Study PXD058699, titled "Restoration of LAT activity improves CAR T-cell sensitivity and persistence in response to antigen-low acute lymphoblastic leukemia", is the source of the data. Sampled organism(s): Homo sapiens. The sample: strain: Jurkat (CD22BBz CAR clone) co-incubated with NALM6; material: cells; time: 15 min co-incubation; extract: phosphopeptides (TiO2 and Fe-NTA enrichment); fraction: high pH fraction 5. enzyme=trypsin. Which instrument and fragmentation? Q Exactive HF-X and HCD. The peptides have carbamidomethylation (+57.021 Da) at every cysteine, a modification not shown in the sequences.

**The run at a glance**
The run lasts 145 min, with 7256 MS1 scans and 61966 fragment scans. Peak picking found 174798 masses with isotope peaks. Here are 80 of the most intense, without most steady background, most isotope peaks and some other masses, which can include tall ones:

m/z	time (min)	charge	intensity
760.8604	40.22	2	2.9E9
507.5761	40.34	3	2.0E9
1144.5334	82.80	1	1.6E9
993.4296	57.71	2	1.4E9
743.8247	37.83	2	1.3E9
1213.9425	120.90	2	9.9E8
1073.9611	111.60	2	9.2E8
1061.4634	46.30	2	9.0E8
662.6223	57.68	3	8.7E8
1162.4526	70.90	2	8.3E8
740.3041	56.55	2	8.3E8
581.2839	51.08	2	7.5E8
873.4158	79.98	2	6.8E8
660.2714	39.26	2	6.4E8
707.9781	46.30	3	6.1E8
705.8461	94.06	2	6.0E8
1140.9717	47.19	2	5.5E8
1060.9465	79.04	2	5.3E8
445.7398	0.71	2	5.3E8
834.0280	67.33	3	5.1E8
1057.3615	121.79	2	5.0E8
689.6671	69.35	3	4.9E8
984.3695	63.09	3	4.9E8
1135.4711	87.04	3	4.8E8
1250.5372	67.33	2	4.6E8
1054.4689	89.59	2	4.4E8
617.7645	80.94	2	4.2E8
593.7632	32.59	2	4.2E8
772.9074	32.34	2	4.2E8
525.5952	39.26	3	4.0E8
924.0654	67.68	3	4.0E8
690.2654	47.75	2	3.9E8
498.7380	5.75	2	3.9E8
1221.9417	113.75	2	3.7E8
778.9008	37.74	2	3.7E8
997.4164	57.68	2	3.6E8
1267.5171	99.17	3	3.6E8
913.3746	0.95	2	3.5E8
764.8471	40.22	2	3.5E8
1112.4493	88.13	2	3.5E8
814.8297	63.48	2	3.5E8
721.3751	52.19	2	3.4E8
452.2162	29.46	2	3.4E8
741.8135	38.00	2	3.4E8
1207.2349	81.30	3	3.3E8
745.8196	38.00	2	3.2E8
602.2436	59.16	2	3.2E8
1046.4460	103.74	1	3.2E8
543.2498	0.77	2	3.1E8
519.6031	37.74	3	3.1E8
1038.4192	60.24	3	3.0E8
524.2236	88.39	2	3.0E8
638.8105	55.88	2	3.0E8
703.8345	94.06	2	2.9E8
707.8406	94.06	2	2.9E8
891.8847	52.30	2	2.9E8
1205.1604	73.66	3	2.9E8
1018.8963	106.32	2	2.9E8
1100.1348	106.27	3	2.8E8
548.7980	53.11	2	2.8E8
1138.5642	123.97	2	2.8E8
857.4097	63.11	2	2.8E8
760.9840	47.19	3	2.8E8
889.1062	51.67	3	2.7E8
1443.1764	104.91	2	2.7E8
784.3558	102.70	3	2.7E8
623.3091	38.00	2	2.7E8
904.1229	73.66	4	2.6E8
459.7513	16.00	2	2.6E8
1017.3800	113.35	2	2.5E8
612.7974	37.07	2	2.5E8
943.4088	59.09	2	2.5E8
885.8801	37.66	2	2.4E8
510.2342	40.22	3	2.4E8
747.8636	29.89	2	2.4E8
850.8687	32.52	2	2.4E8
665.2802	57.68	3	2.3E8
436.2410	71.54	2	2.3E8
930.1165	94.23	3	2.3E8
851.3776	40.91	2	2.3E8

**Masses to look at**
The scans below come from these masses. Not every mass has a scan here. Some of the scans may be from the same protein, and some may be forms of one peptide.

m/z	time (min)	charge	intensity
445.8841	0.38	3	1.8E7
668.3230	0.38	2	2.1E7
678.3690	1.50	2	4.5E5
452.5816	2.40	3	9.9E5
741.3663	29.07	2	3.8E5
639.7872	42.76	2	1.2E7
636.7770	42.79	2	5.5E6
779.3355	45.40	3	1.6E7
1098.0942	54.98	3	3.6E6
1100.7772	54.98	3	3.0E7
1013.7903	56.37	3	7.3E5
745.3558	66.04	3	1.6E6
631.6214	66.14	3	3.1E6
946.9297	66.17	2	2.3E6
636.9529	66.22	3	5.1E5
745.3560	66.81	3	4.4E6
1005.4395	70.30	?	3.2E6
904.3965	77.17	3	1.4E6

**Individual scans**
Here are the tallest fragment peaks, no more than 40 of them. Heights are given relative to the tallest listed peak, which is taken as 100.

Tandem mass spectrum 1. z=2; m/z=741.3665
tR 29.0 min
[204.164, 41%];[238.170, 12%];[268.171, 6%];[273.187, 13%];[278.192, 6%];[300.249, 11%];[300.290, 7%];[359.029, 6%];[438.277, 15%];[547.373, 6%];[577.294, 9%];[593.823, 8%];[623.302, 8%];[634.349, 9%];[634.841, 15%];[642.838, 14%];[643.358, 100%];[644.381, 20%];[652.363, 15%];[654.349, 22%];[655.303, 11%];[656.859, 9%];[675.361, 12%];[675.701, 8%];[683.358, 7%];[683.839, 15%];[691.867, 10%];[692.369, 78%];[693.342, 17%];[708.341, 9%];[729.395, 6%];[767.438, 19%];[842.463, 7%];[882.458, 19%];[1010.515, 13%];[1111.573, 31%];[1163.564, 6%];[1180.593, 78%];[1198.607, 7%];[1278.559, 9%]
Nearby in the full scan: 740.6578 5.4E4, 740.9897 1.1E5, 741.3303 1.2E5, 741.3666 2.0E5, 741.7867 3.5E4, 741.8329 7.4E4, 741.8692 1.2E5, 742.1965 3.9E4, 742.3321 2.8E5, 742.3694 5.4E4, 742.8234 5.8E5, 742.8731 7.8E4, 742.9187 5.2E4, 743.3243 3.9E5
Shortlist:
1. AK[Label:2H(4)]S[Phospho]TQDLSEGISR[Label:13C(6)] (0.95)
Marked peaks: y11-H3PO4 (1180.593), parent-H3PO4 2+ (692.369), b2 (204.164), y10 (1111.573), y6 (654.349), y8 (882.458), y7 (767.438), y4 (438.277), y9 (1010.515), b3-H3PO4 (273.187), y11 (1278.559), y12-H3PO4 2+ (656.859), y2 (268.171)

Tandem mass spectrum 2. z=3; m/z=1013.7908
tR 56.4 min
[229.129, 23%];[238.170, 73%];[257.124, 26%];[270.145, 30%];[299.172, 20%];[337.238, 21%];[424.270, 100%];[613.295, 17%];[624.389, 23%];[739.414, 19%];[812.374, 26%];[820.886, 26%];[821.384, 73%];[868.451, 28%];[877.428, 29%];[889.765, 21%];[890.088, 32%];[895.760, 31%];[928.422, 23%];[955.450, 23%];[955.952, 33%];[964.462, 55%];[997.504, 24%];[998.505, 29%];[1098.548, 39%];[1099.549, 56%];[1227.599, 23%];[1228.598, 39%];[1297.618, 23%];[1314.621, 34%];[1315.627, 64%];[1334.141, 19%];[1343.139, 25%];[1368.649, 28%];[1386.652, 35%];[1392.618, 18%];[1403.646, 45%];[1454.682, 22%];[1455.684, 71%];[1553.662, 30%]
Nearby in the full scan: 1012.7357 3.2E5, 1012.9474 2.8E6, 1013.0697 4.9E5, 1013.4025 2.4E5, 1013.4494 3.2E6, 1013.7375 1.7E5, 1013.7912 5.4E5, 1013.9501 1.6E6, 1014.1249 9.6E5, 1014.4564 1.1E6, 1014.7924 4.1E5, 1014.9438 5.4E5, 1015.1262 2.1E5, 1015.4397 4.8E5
Shortlist:
1. GGAAPEGPNEAEVTS[Phospho]GK[Label:2H(4)]PEQEVPDAEEEK[Label:2H(4)] (0.40)
2. GGAAPEGPNEAEVT[Phospho]SGK[Label:2H(4)]PEQEVPDAEEEK[Label:2H(4)] (0.20)
Marked peaks (top candidate): y7 (821.384), y12 (1403.646), b4 (257.124), y25-H3PO4 2+ (1343.139), a4 (229.129)

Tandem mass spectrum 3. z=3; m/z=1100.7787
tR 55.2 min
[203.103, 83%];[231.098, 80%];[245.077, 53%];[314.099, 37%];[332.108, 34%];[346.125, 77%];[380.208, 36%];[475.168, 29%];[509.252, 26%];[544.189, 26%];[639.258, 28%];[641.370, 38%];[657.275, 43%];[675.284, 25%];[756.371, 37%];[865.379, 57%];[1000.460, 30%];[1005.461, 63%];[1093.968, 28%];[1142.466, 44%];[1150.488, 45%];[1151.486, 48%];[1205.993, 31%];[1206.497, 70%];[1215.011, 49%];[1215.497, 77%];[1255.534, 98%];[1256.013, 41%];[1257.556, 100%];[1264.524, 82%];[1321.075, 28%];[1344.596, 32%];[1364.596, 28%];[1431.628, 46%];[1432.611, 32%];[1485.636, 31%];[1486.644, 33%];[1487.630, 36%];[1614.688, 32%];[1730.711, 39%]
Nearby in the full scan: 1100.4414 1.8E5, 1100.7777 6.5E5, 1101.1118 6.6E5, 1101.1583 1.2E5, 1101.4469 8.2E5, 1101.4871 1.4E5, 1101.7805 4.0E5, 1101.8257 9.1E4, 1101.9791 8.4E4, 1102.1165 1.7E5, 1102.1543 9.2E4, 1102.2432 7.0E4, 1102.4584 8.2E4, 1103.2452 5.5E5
Shortlist:
1. TEDESLVENNDNIDETEGS[Phospho]EEDDK[Label:2H(4)]ENDK[Label:2H(4)] (0.90)
2. TEDESLVENNDNIDET[Phospho]EGSEEDDK[Label:2H(4)]ENDK[Label:2H(4)] (0.05)
Marked peaks (top candidate): a2 (203.103), b2 (231.098), b3 (346.125), internal-ED (245.077), y21-H3PO4 2+ (1215.011), y20-H3PO4 2+ (1150.488), b6-H2O (657.275), y5 (641.370), internal-DES-H2O (314.099), y3 (380.208), internal-DES (332.108), y13-H3PO4 isotope (1486.644), y14-H3PO4 (1614.688), y13-H3PO4 (1485.636), y8 (1000.460), b4 (475.168), y24-H3PO4 2+ (1364.596), y23-H3PO4 2+ (1321.075), y4 (509.252), b5-H2O (544.189), b6 (675.284)

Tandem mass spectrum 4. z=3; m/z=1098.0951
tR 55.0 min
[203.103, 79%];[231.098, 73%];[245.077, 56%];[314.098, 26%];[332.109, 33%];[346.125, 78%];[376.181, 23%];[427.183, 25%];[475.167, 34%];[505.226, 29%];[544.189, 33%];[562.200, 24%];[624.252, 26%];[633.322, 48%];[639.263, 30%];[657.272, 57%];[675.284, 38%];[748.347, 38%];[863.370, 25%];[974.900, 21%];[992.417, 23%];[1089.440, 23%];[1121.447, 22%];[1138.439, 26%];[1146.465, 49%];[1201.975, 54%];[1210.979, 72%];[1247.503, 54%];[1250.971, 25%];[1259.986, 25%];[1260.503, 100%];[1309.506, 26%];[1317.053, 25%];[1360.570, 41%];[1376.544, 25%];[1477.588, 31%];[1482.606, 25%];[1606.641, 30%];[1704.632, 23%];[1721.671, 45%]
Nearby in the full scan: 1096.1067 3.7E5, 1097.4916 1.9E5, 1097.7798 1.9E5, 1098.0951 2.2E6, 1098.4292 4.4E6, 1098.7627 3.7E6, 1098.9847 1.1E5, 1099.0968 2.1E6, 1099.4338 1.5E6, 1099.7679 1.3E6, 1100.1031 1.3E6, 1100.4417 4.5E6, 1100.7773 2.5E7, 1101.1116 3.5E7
Relative to scan 3, the neutral mass is about 8.05 Da lighter. Shared peaks include scan 3's b2, b3, b4 and b6. Moved by the same mass: that scan's y5 to 633.322, y8 to 992.417.
Shortlist:
1. TEDESLVENNDNIDETEGS[Phospho]EEDDKENDK (0.99)
Marked peaks: y22-H3PO4 2+ (1260.503), a2 (203.103), b3 (346.125), b2 (231.098), y21-H3PO4 2+ (1210.979), b6-H2O (657.272), internal-ED (245.077), y11-H3PO4 (1247.503), y20-H3PO4 2+ (1146.465), y5 (633.322), y15-H3PO4 (1721.671), b6 (675.284), y6 (748.347), b4 (475.167), b5-H2O (544.189), internal-DES (332.109), y13-H3PO4 (1477.588), y14-H3PO4 (1606.641), y4 (505.226), y11-H3PO4 2+ (624.252), internal-DES-H2O (314.098), y22 2+ (1309.506), y12-H3PO4 (1376.544), y21-H2O 2+ (1250.971), y26-H3PO4 2+ (1482.606), y7 (863.370), y23-H3PO4 2+ (1317.053), b5 (562.200), y19-H3PO4 2+ (1089.440), y3 (376.181), y8 (992.417), y14 (1704.632), y9 (1121.447), y17-H3PO4 2+ (974.900)

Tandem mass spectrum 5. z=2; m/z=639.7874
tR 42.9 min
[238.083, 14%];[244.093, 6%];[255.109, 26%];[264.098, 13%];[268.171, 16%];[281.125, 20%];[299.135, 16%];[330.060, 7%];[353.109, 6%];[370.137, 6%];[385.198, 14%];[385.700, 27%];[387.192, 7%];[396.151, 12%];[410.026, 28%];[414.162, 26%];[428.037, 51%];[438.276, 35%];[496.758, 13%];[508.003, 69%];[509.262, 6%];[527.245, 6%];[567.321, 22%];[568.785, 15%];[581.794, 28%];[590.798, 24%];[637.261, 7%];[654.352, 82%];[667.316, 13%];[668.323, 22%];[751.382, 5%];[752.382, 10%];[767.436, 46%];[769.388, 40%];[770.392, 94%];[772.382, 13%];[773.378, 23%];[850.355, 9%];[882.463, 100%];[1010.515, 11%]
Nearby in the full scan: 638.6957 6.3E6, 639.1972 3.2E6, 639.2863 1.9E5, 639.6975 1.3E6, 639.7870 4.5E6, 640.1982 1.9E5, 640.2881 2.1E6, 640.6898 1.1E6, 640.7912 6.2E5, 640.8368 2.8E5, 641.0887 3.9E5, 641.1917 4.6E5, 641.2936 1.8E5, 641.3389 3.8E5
Against scan 1, the neutral mass is about 203.16 Da lighter. The peaks in common include scan 1's y2, y4, y6, y7, y8 and y9.
Shortlist:
1. S[Phospho]TQDLSEGISR[Label:13C(6)] (0.70)
2. ST[Phospho]QDLSEGISR[Label:13C(6)] (0.30)
Marked peaks (top candidate): y8 (882.463), y6 (654.352), y7 (767.436), y4 (438.276), b4-H3PO4 (414.162), parent-H3PO4 2+ (590.798), y5 (567.321), b3-H3PO4 (299.135), y2 (268.171), y9-H2O 2+ (496.758), y9 (1010.515), internal-QD (244.093), b5-H3PO4 (527.245)

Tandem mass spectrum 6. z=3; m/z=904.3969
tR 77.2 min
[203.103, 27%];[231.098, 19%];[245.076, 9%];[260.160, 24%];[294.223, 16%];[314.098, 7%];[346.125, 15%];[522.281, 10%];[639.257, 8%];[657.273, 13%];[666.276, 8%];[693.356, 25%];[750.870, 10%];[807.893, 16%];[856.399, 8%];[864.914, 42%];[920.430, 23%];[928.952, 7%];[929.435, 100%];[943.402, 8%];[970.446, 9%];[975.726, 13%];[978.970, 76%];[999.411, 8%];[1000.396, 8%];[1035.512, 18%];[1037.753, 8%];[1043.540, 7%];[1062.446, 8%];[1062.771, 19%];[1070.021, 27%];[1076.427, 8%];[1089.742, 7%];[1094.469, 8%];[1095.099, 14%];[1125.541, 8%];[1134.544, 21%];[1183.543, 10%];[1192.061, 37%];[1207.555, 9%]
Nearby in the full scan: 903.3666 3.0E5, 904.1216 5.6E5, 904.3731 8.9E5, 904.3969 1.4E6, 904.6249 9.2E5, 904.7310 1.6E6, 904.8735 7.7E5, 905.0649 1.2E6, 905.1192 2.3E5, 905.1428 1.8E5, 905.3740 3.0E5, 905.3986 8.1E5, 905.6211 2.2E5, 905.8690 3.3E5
Shortlist:
1. TEDES[Phospho]LVENNDNIDEEAR[Label:13C(6)]EELR[Label:13C(6)] (0.99)
Marked peaks: y15 2+ (929.435), y16 2+ (978.970), y14 2+ (864.914), y20-H3PO4 2+ (1192.061), a2 (203.103), y18-H3PO4 2+ (1070.021), y11 2+ (693.356), y15-H2O 2+ (920.430), y19-H3PO4 2+ (1134.544), b2 (231.098), y17 2+ (1035.512), y13 2+ (807.893), y2 (294.223), b3 (346.125), b6-H3PO4 (657.273), y19 2+ (1183.543), y8 2+ (522.281), y12 2+ (750.870), internal-ED (245.076), y14-NH3 2+ (856.399)

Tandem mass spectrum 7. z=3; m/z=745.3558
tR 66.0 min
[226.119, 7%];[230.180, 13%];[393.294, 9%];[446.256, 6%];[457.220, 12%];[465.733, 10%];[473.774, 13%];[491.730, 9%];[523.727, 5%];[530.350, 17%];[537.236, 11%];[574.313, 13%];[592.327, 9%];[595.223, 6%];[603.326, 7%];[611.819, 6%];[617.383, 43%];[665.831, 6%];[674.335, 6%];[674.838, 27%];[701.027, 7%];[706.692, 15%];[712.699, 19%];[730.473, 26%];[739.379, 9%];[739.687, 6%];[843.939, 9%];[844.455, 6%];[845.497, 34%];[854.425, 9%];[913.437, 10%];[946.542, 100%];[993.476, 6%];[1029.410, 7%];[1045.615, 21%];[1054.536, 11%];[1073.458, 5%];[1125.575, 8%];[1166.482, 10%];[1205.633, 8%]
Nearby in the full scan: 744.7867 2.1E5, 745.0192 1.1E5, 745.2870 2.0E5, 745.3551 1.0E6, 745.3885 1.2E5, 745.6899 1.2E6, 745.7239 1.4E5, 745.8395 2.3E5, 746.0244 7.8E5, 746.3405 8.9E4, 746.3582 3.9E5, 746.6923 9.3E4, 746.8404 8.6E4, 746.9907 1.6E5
Shortlist:
1. K[Label:2H(4)]PTDGAS[Phospho]SSNCVTDISHLVR[Label:13C(6)] (0.45)
2. K[Label:2H(4)]PTDGASS[Phospho]SNCVTDISHLVR[Label:13C(6)] (0.35)
3. K[Label:2H(4)]PTDGASSS[Phospho]NCVTDISHLVR[Label:13C(6)] (0.20)
Marked peaks (top candidate): y8 (946.542), y5 (617.383), y7 (845.497), y6 (730.473), y9 (1045.615), parent-H3PO4 3+ (712.699), y4 (530.350), b6 (574.313), b2 (230.180), y8 2+ (473.774), y3 (393.294), y10 (1205.633), y10 2+ (603.326), b10 (1029.410), b4 (446.256), parent-NH3 3+ (739.687), b11 2+ (595.223)

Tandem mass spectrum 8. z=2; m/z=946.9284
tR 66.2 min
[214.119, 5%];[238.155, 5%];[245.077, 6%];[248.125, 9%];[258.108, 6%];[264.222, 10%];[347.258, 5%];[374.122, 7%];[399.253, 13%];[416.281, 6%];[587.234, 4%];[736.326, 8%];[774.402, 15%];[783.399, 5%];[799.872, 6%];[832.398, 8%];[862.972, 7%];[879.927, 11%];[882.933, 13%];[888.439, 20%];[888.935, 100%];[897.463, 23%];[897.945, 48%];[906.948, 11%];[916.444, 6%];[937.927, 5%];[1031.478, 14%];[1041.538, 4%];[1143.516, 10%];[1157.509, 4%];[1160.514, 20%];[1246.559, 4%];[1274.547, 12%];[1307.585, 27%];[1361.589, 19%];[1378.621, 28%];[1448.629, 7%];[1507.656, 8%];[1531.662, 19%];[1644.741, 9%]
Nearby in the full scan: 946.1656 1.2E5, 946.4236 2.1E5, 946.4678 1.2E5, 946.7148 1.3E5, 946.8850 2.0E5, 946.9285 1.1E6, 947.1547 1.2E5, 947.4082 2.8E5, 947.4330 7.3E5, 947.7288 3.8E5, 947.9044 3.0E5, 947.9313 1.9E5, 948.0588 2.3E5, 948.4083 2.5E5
Shortlist:
1. NDGSAER[Label:13C(6)]PYFMSST[Phospho]LK[Label:2H(4)] (0.90)
2. NDGSAER[Label:13C(6)]PYFMSS[Phospho]TLK[Label:2H(4)] (0.05)
Marked peaks (top candidate): parent-H3PO4 2+ (897.945), b12 (1361.589), b14-H3PO4 (1531.662), b11 (1274.547), b10 (1143.516), y2 (264.222), b15-H3PO4 (1644.741), b7 (736.326), y14 2+ (832.398), b13 (1448.629), y14-H3PO4 2+ (783.399), parent-H2O 2+ (937.927), y3-H3PO4 (347.258), y9 (1157.509), a11 (1246.559)

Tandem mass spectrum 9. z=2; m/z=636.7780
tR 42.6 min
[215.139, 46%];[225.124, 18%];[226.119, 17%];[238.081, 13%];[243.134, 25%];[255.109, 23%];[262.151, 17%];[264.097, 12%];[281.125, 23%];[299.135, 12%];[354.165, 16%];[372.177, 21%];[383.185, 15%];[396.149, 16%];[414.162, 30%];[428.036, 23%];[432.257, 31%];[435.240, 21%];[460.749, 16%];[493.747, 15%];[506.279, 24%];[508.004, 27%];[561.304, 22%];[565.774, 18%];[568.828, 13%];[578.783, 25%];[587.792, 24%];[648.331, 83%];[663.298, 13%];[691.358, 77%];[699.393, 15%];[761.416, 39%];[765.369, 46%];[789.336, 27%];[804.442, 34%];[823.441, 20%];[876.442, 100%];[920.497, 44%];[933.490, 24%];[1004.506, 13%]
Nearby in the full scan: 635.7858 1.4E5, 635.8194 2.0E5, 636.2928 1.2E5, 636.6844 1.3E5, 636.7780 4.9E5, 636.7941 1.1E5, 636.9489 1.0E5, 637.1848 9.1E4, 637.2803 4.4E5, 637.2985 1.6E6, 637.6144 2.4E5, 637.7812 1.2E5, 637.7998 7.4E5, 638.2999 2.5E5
Shortlist:
1. S[Phospho]TQDLSEGISR (0.80)
2. ST[Phospho]QDLSEGISR (0.20)
Marked peaks (top candidate): y8 (876.442), y6 (648.331), y7 (761.416), y4 (432.257), b4-H3PO4 (414.162), parent-H3PO4 2+ (587.792), y5 (561.304), y2 (262.151), y9-H2O 2+ (493.747), y9 (1004.506), b3-H3PO4 (299.135)

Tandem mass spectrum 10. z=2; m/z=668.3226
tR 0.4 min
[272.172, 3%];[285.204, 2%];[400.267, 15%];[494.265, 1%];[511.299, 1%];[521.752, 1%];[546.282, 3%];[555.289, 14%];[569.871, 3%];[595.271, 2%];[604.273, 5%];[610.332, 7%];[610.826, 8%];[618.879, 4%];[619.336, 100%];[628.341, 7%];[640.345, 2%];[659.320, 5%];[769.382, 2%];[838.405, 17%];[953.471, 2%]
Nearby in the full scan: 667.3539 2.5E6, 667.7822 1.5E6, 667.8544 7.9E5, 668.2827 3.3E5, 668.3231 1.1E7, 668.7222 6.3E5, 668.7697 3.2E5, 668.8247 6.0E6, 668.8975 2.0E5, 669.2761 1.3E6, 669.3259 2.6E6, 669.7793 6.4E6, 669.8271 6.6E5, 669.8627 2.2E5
Shortlist:
1. RKPEEES[Phospho]PRK (0.99)
Marked peaks: parent-H3PO4 2+ (619.336), b7-H3PO4 (838.405), y3 (400.267), parent-H2O 2+ (659.320), b9-H3PO4 2+ (546.282), b9 2+ (595.271), y8-H3PO4 (953.471), b6 (769.382), b2 (285.204), b5 (640.345), b4 (511.299)

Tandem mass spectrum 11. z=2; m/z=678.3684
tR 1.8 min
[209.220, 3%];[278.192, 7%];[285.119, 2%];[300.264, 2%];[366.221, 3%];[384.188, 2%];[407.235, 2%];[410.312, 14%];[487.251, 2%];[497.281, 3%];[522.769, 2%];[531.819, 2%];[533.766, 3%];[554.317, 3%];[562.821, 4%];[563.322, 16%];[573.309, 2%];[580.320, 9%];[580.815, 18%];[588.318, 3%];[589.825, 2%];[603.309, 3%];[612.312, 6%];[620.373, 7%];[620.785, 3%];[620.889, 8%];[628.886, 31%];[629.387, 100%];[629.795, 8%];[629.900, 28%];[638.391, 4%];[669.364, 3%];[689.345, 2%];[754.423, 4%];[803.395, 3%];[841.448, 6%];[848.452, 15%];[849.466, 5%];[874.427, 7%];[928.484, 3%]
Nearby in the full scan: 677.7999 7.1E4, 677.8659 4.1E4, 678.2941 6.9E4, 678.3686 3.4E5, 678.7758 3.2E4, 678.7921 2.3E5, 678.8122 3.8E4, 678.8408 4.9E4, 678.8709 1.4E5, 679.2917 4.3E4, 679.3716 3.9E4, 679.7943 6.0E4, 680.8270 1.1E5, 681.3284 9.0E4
Shortlist:
1. R[Label:13C(6)]K[Label:2H(4)]PEEES[Phospho]PR[Label:13C(6)]K[Label:2H(4)] (0.20)
2. HIRFDDRQLR (0.05)
Marked peaks (top candidate): parent-H3PO4 2+ (629.387), b7-H3PO4 (848.452), y3 (410.312), b9 2+ (603.309), parent-H2O 2+ (669.364), b9-H3PO4 2+ (554.317)

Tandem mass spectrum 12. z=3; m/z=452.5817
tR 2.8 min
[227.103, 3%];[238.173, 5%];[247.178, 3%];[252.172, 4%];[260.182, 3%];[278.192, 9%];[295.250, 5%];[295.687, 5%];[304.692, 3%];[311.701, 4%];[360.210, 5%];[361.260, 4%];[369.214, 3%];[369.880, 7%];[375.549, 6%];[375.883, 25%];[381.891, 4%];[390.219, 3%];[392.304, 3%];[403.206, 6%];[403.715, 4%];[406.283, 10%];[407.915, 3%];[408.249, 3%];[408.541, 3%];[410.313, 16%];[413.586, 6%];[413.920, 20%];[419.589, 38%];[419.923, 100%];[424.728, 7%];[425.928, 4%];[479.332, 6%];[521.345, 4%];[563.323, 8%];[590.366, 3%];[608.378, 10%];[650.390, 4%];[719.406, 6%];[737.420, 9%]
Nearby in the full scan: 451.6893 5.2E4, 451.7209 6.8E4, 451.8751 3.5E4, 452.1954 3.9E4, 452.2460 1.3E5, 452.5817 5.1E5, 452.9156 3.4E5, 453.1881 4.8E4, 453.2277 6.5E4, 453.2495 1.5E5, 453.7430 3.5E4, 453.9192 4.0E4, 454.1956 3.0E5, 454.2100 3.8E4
Shortlist:
1. R[Label:13C(6)]K[Label:2H(4)]PEEES[Phospho]PR[Label:13C(6)]K[Label:2H(4)] (0.99)
Marked peaks: parent-H3PO4 3+ (419.923), y3 (410.313), y5-H3PO4 (608.378), y6-H3PO4 (737.420), b7-H3PO4 2+ (424.728), y4-H3PO4 (479.332), b2 (295.250), b4 (521.345), b5 (650.390), b4-H2O 2+ (252.172), internal-PE (227.103), b6 2+ (390.219), y6-H3PO4 2+ (369.214), b3 (392.304), y5-H3PO4 2+ (304.692), internal-PR[Label:13C(6)] (260.182)

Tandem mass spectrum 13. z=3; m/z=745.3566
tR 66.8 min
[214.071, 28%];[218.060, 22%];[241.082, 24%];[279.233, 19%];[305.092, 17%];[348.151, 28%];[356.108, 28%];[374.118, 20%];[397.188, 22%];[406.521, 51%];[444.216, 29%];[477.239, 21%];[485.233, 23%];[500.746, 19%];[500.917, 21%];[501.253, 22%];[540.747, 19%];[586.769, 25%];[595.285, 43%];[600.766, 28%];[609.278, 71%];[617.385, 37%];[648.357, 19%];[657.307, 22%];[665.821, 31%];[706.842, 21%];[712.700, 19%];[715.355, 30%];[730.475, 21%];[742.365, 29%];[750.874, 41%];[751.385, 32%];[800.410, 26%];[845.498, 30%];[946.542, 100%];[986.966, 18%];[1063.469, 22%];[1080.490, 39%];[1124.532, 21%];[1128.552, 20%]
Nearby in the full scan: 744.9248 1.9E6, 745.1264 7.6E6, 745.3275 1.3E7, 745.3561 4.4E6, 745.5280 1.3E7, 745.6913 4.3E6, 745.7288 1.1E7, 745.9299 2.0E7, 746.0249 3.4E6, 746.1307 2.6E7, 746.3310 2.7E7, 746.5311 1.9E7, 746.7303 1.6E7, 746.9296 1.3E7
Shortlist:
1. K[Label:2H(4)]PTDGAS[Phospho]SSNCVTDISHLVR[Label:13C(6)] (0.20)
2. K[Label:2H(4)]PTDGASSS[Phospho]NCVTDISHLVR[Label:13C(6)] (0.15)
3. K[Label:2H(4)]PTDGASS[Phospho]SNCVTDISHLVR[Label:13C(6)] (0.15)
4. K[Label:2H(4)]PT[Phospho]DGASSSNCVTDISHLVR[Label:13C(6)] (0.10)
Marked peaks (top candidate): y8 (946.542), y5 (617.385), y7 (845.498), y6 (730.475), parent-H3PO4 3+ (712.700)

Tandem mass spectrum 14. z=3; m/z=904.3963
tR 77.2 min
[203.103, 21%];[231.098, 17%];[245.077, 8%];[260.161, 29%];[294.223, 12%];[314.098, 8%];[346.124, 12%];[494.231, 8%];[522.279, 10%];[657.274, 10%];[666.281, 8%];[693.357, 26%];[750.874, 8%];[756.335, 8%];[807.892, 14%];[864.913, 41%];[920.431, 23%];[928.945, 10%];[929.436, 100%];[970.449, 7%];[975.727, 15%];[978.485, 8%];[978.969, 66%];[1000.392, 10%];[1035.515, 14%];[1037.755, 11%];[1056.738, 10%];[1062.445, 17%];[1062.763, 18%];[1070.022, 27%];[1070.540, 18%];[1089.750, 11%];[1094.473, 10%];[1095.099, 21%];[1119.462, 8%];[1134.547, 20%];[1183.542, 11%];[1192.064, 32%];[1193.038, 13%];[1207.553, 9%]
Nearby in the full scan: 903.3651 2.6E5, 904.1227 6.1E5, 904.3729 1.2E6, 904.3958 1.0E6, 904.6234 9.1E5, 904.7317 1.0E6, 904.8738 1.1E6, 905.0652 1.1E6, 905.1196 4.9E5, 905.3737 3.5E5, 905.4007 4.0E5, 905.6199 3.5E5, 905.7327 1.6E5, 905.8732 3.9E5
Same precursor as scan 6 and at about the same time. The peaks in common include that scan's y11 2+, y12 2+, y13 2+, y14 2+, y15 2+, y16 2+, y17 2+ and y19 2+.
Shortlist:
1. TEDES[Phospho]LVENNDNIDEEAR[Label:13C(6)]EELR[Label:13C(6)] (0.99)
Marked peaks: y15 2+ (929.436), y16 2+ (978.969), y14 2+ (864.913), y20-H3PO4 2+ (1192.064), y18-H3PO4 2+ (1070.022), y11 2+ (693.357), y15-H2O 2+ (920.431), a2 (203.103), y19-H3PO4 2+ (1134.547), b2 (231.098), y13 2+ (807.892), y17 2+ (1035.515), b3 (346.124), y2 (294.223), y19 2+ (1183.542), b6-H3PO4 (657.274), y8 2+ (522.279), internal-ED (245.077), b7-H3PO4 (756.335), y12 2+ (750.874), y16-NH3 2+ (970.449)

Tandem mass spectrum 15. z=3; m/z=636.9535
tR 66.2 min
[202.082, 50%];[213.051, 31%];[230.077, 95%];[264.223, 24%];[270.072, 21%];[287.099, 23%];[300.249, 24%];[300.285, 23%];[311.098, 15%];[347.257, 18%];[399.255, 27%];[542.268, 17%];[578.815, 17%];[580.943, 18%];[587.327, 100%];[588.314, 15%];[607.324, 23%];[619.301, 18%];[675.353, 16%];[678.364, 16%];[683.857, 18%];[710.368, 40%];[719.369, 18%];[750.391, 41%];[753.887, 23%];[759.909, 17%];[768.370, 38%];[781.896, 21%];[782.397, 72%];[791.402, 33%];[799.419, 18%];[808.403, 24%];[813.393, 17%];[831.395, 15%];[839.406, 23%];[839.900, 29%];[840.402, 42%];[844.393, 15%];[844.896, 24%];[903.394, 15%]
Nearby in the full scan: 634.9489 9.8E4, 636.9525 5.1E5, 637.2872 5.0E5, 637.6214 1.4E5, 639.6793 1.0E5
Shortlist:
1. NDGSAER[Label:13C(6)]PYFM[Oxidation]S[Phospho]STLK[Label:2H(4)] (0.40)
2. NDGSAER[Label:13C(6)]PYFM[Oxidation]SST[Phospho]LK[Label:2H(4)] (0.25)
3. NDGSAER[Label:13C(6)]PYFM[Oxidation]SS[Phospho]TLK[Label:2H(4)] (0.20)
Marked peaks (top candidate): b2 (230.077), a2 (202.082), y12 2+ (768.370), y14-H3PO4 2+ (791.402), b2-NH3 (213.051), y2 (264.223), b3 (287.099), b3-NH3 (270.072), y3-H2O (347.257), y11-H3PO4 2+ (683.857), y5 (619.301), y14-H2O 2+ (831.395)

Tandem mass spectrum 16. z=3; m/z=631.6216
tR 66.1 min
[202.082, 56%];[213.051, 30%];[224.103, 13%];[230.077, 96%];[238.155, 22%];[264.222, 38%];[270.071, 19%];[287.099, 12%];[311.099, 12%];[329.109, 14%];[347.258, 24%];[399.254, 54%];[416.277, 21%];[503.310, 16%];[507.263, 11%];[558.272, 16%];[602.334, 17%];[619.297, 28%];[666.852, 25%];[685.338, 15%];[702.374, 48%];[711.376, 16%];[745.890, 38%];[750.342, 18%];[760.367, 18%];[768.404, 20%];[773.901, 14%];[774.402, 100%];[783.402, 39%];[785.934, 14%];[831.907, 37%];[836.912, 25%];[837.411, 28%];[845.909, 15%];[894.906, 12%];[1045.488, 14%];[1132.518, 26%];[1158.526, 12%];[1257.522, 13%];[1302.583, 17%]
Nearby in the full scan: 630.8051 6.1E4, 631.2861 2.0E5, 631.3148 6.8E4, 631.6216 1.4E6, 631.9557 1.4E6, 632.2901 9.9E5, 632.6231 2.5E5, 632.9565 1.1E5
Shortlist:
1. NDGSAER[Label:13C(6)]PYFMS[Phospho]STLK[Label:2H(4)] (0.35)
2. NDGSAER[Label:13C(6)]PYFMSST[Phospho]LK[Label:2H(4)] (0.30)
3. NDGSAER[Label:13C(6)]PYFMSS[Phospho]TLK[Label:2H(4)] (0.20)
Marked peaks (top candidate): b2 (230.077), a2 (202.082), y14-H3PO4 2+ (783.402), y2 (264.222), b2-NH3 (213.051), y5 (619.297), y3-H2O (347.258), b3-NH3 (270.071), y6 (750.342), y12 2+ (760.367), y12-H3PO4 2+ (711.376), b11-NH3 (1257.522), b3 (287.099)

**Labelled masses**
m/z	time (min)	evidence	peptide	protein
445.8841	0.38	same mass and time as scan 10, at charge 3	RKPEEES[Phospho]PRK	NASP
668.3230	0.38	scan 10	RKPEEES[Phospho]PRK	NASP
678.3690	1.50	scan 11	R[Label:13C(6)]K[Label:2H(4)]PEEES[Phospho]PR[Label:13C(6)]K[Label:2H(4)] (only a guess)	NASP, if the peptide is right
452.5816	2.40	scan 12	R[Label:13C(6)]K[Label:2H(4)]PEEES[Phospho]PR[Label:13C(6)]K[Label:2H(4)]	NASP
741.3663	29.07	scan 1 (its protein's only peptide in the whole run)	AK[Label:2H(4)]S[Phospho]TQDLSEGISR[Label:13C(6)]	AKAP5 (rests on one peptide)
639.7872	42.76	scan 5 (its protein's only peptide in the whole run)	S[Phospho]TQDLSEGISR[Label:13C(6)] (site uncertain)	AKAP5 (rests on one peptide)
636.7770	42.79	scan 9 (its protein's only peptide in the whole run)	S[Phospho]TQDLSEGISR (site uncertain)	AKAP5 (rests on one peptide)
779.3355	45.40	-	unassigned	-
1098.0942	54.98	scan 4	TEDESLVENNDNIDETEGS[Phospho]EEDDKENDK	a variant or close relative of NASP
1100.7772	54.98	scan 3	TEDESLVENNDNIDETEGS[Phospho]EEDDK[Label:2H(4)]ENDK[Label:2H(4)] (site uncertain)	a variant or close relative of NASP
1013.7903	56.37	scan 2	GGAAPEGPNEAEVTS[Phospho]GK[Label:2H(4)]PEQEVPDAEEEK[Label:2H(4)] (only a guess)	NASP, if the peptide is right
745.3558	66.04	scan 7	K[Label:2H(4)]PTDGAS[Phospho]SSNCVTDISHLVR[Label:13C(6)] (site uncertain)	NASP
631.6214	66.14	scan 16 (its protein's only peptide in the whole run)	NDGSAER[Label:13C(6)]PYFMS[Phospho]STLK[Label:2H(4)] (site uncertain)	SLC44A2 (rests on one peptide)
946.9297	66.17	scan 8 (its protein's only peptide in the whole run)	NDGSAER[Label:13C(6)]PYFMSST[Phospho]LK[Label:2H(4)] (site uncertain)	SLC44A2 (rests on one peptide)
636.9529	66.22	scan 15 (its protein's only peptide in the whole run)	NDGSAER[Label:13C(6)]PYFM[Oxidation]S[Phospho]STLK[Label:2H(4)] (site uncertain)	SLC44A2 (rests on one peptide)
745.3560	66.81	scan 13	K[Label:2H(4)]PTDGAS[Phospho]SSNCVTDISHLVR[Label:13C(6)] (only a guess)	NASP, if the peptide is right
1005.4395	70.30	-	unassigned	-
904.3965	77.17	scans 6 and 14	TEDES[Phospho]LVENNDNIDEEAR[Label:13C(6)]EELR[Label:13C(6)]	NASP

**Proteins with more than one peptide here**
- Scans 1, 5 and 9: 2 peptides of A-kinase anchor protein 5 (AKAP5, P24588). These scans cover residues 176-188 of its 427 residues.
- Scans 3, 4, 6, 7, 10, 12 and 14: 4 peptides of Nuclear autoantigenic sperm protein (NASP, P49321) or of its close relatives. Scans 2, 11 and 13 may belong here too.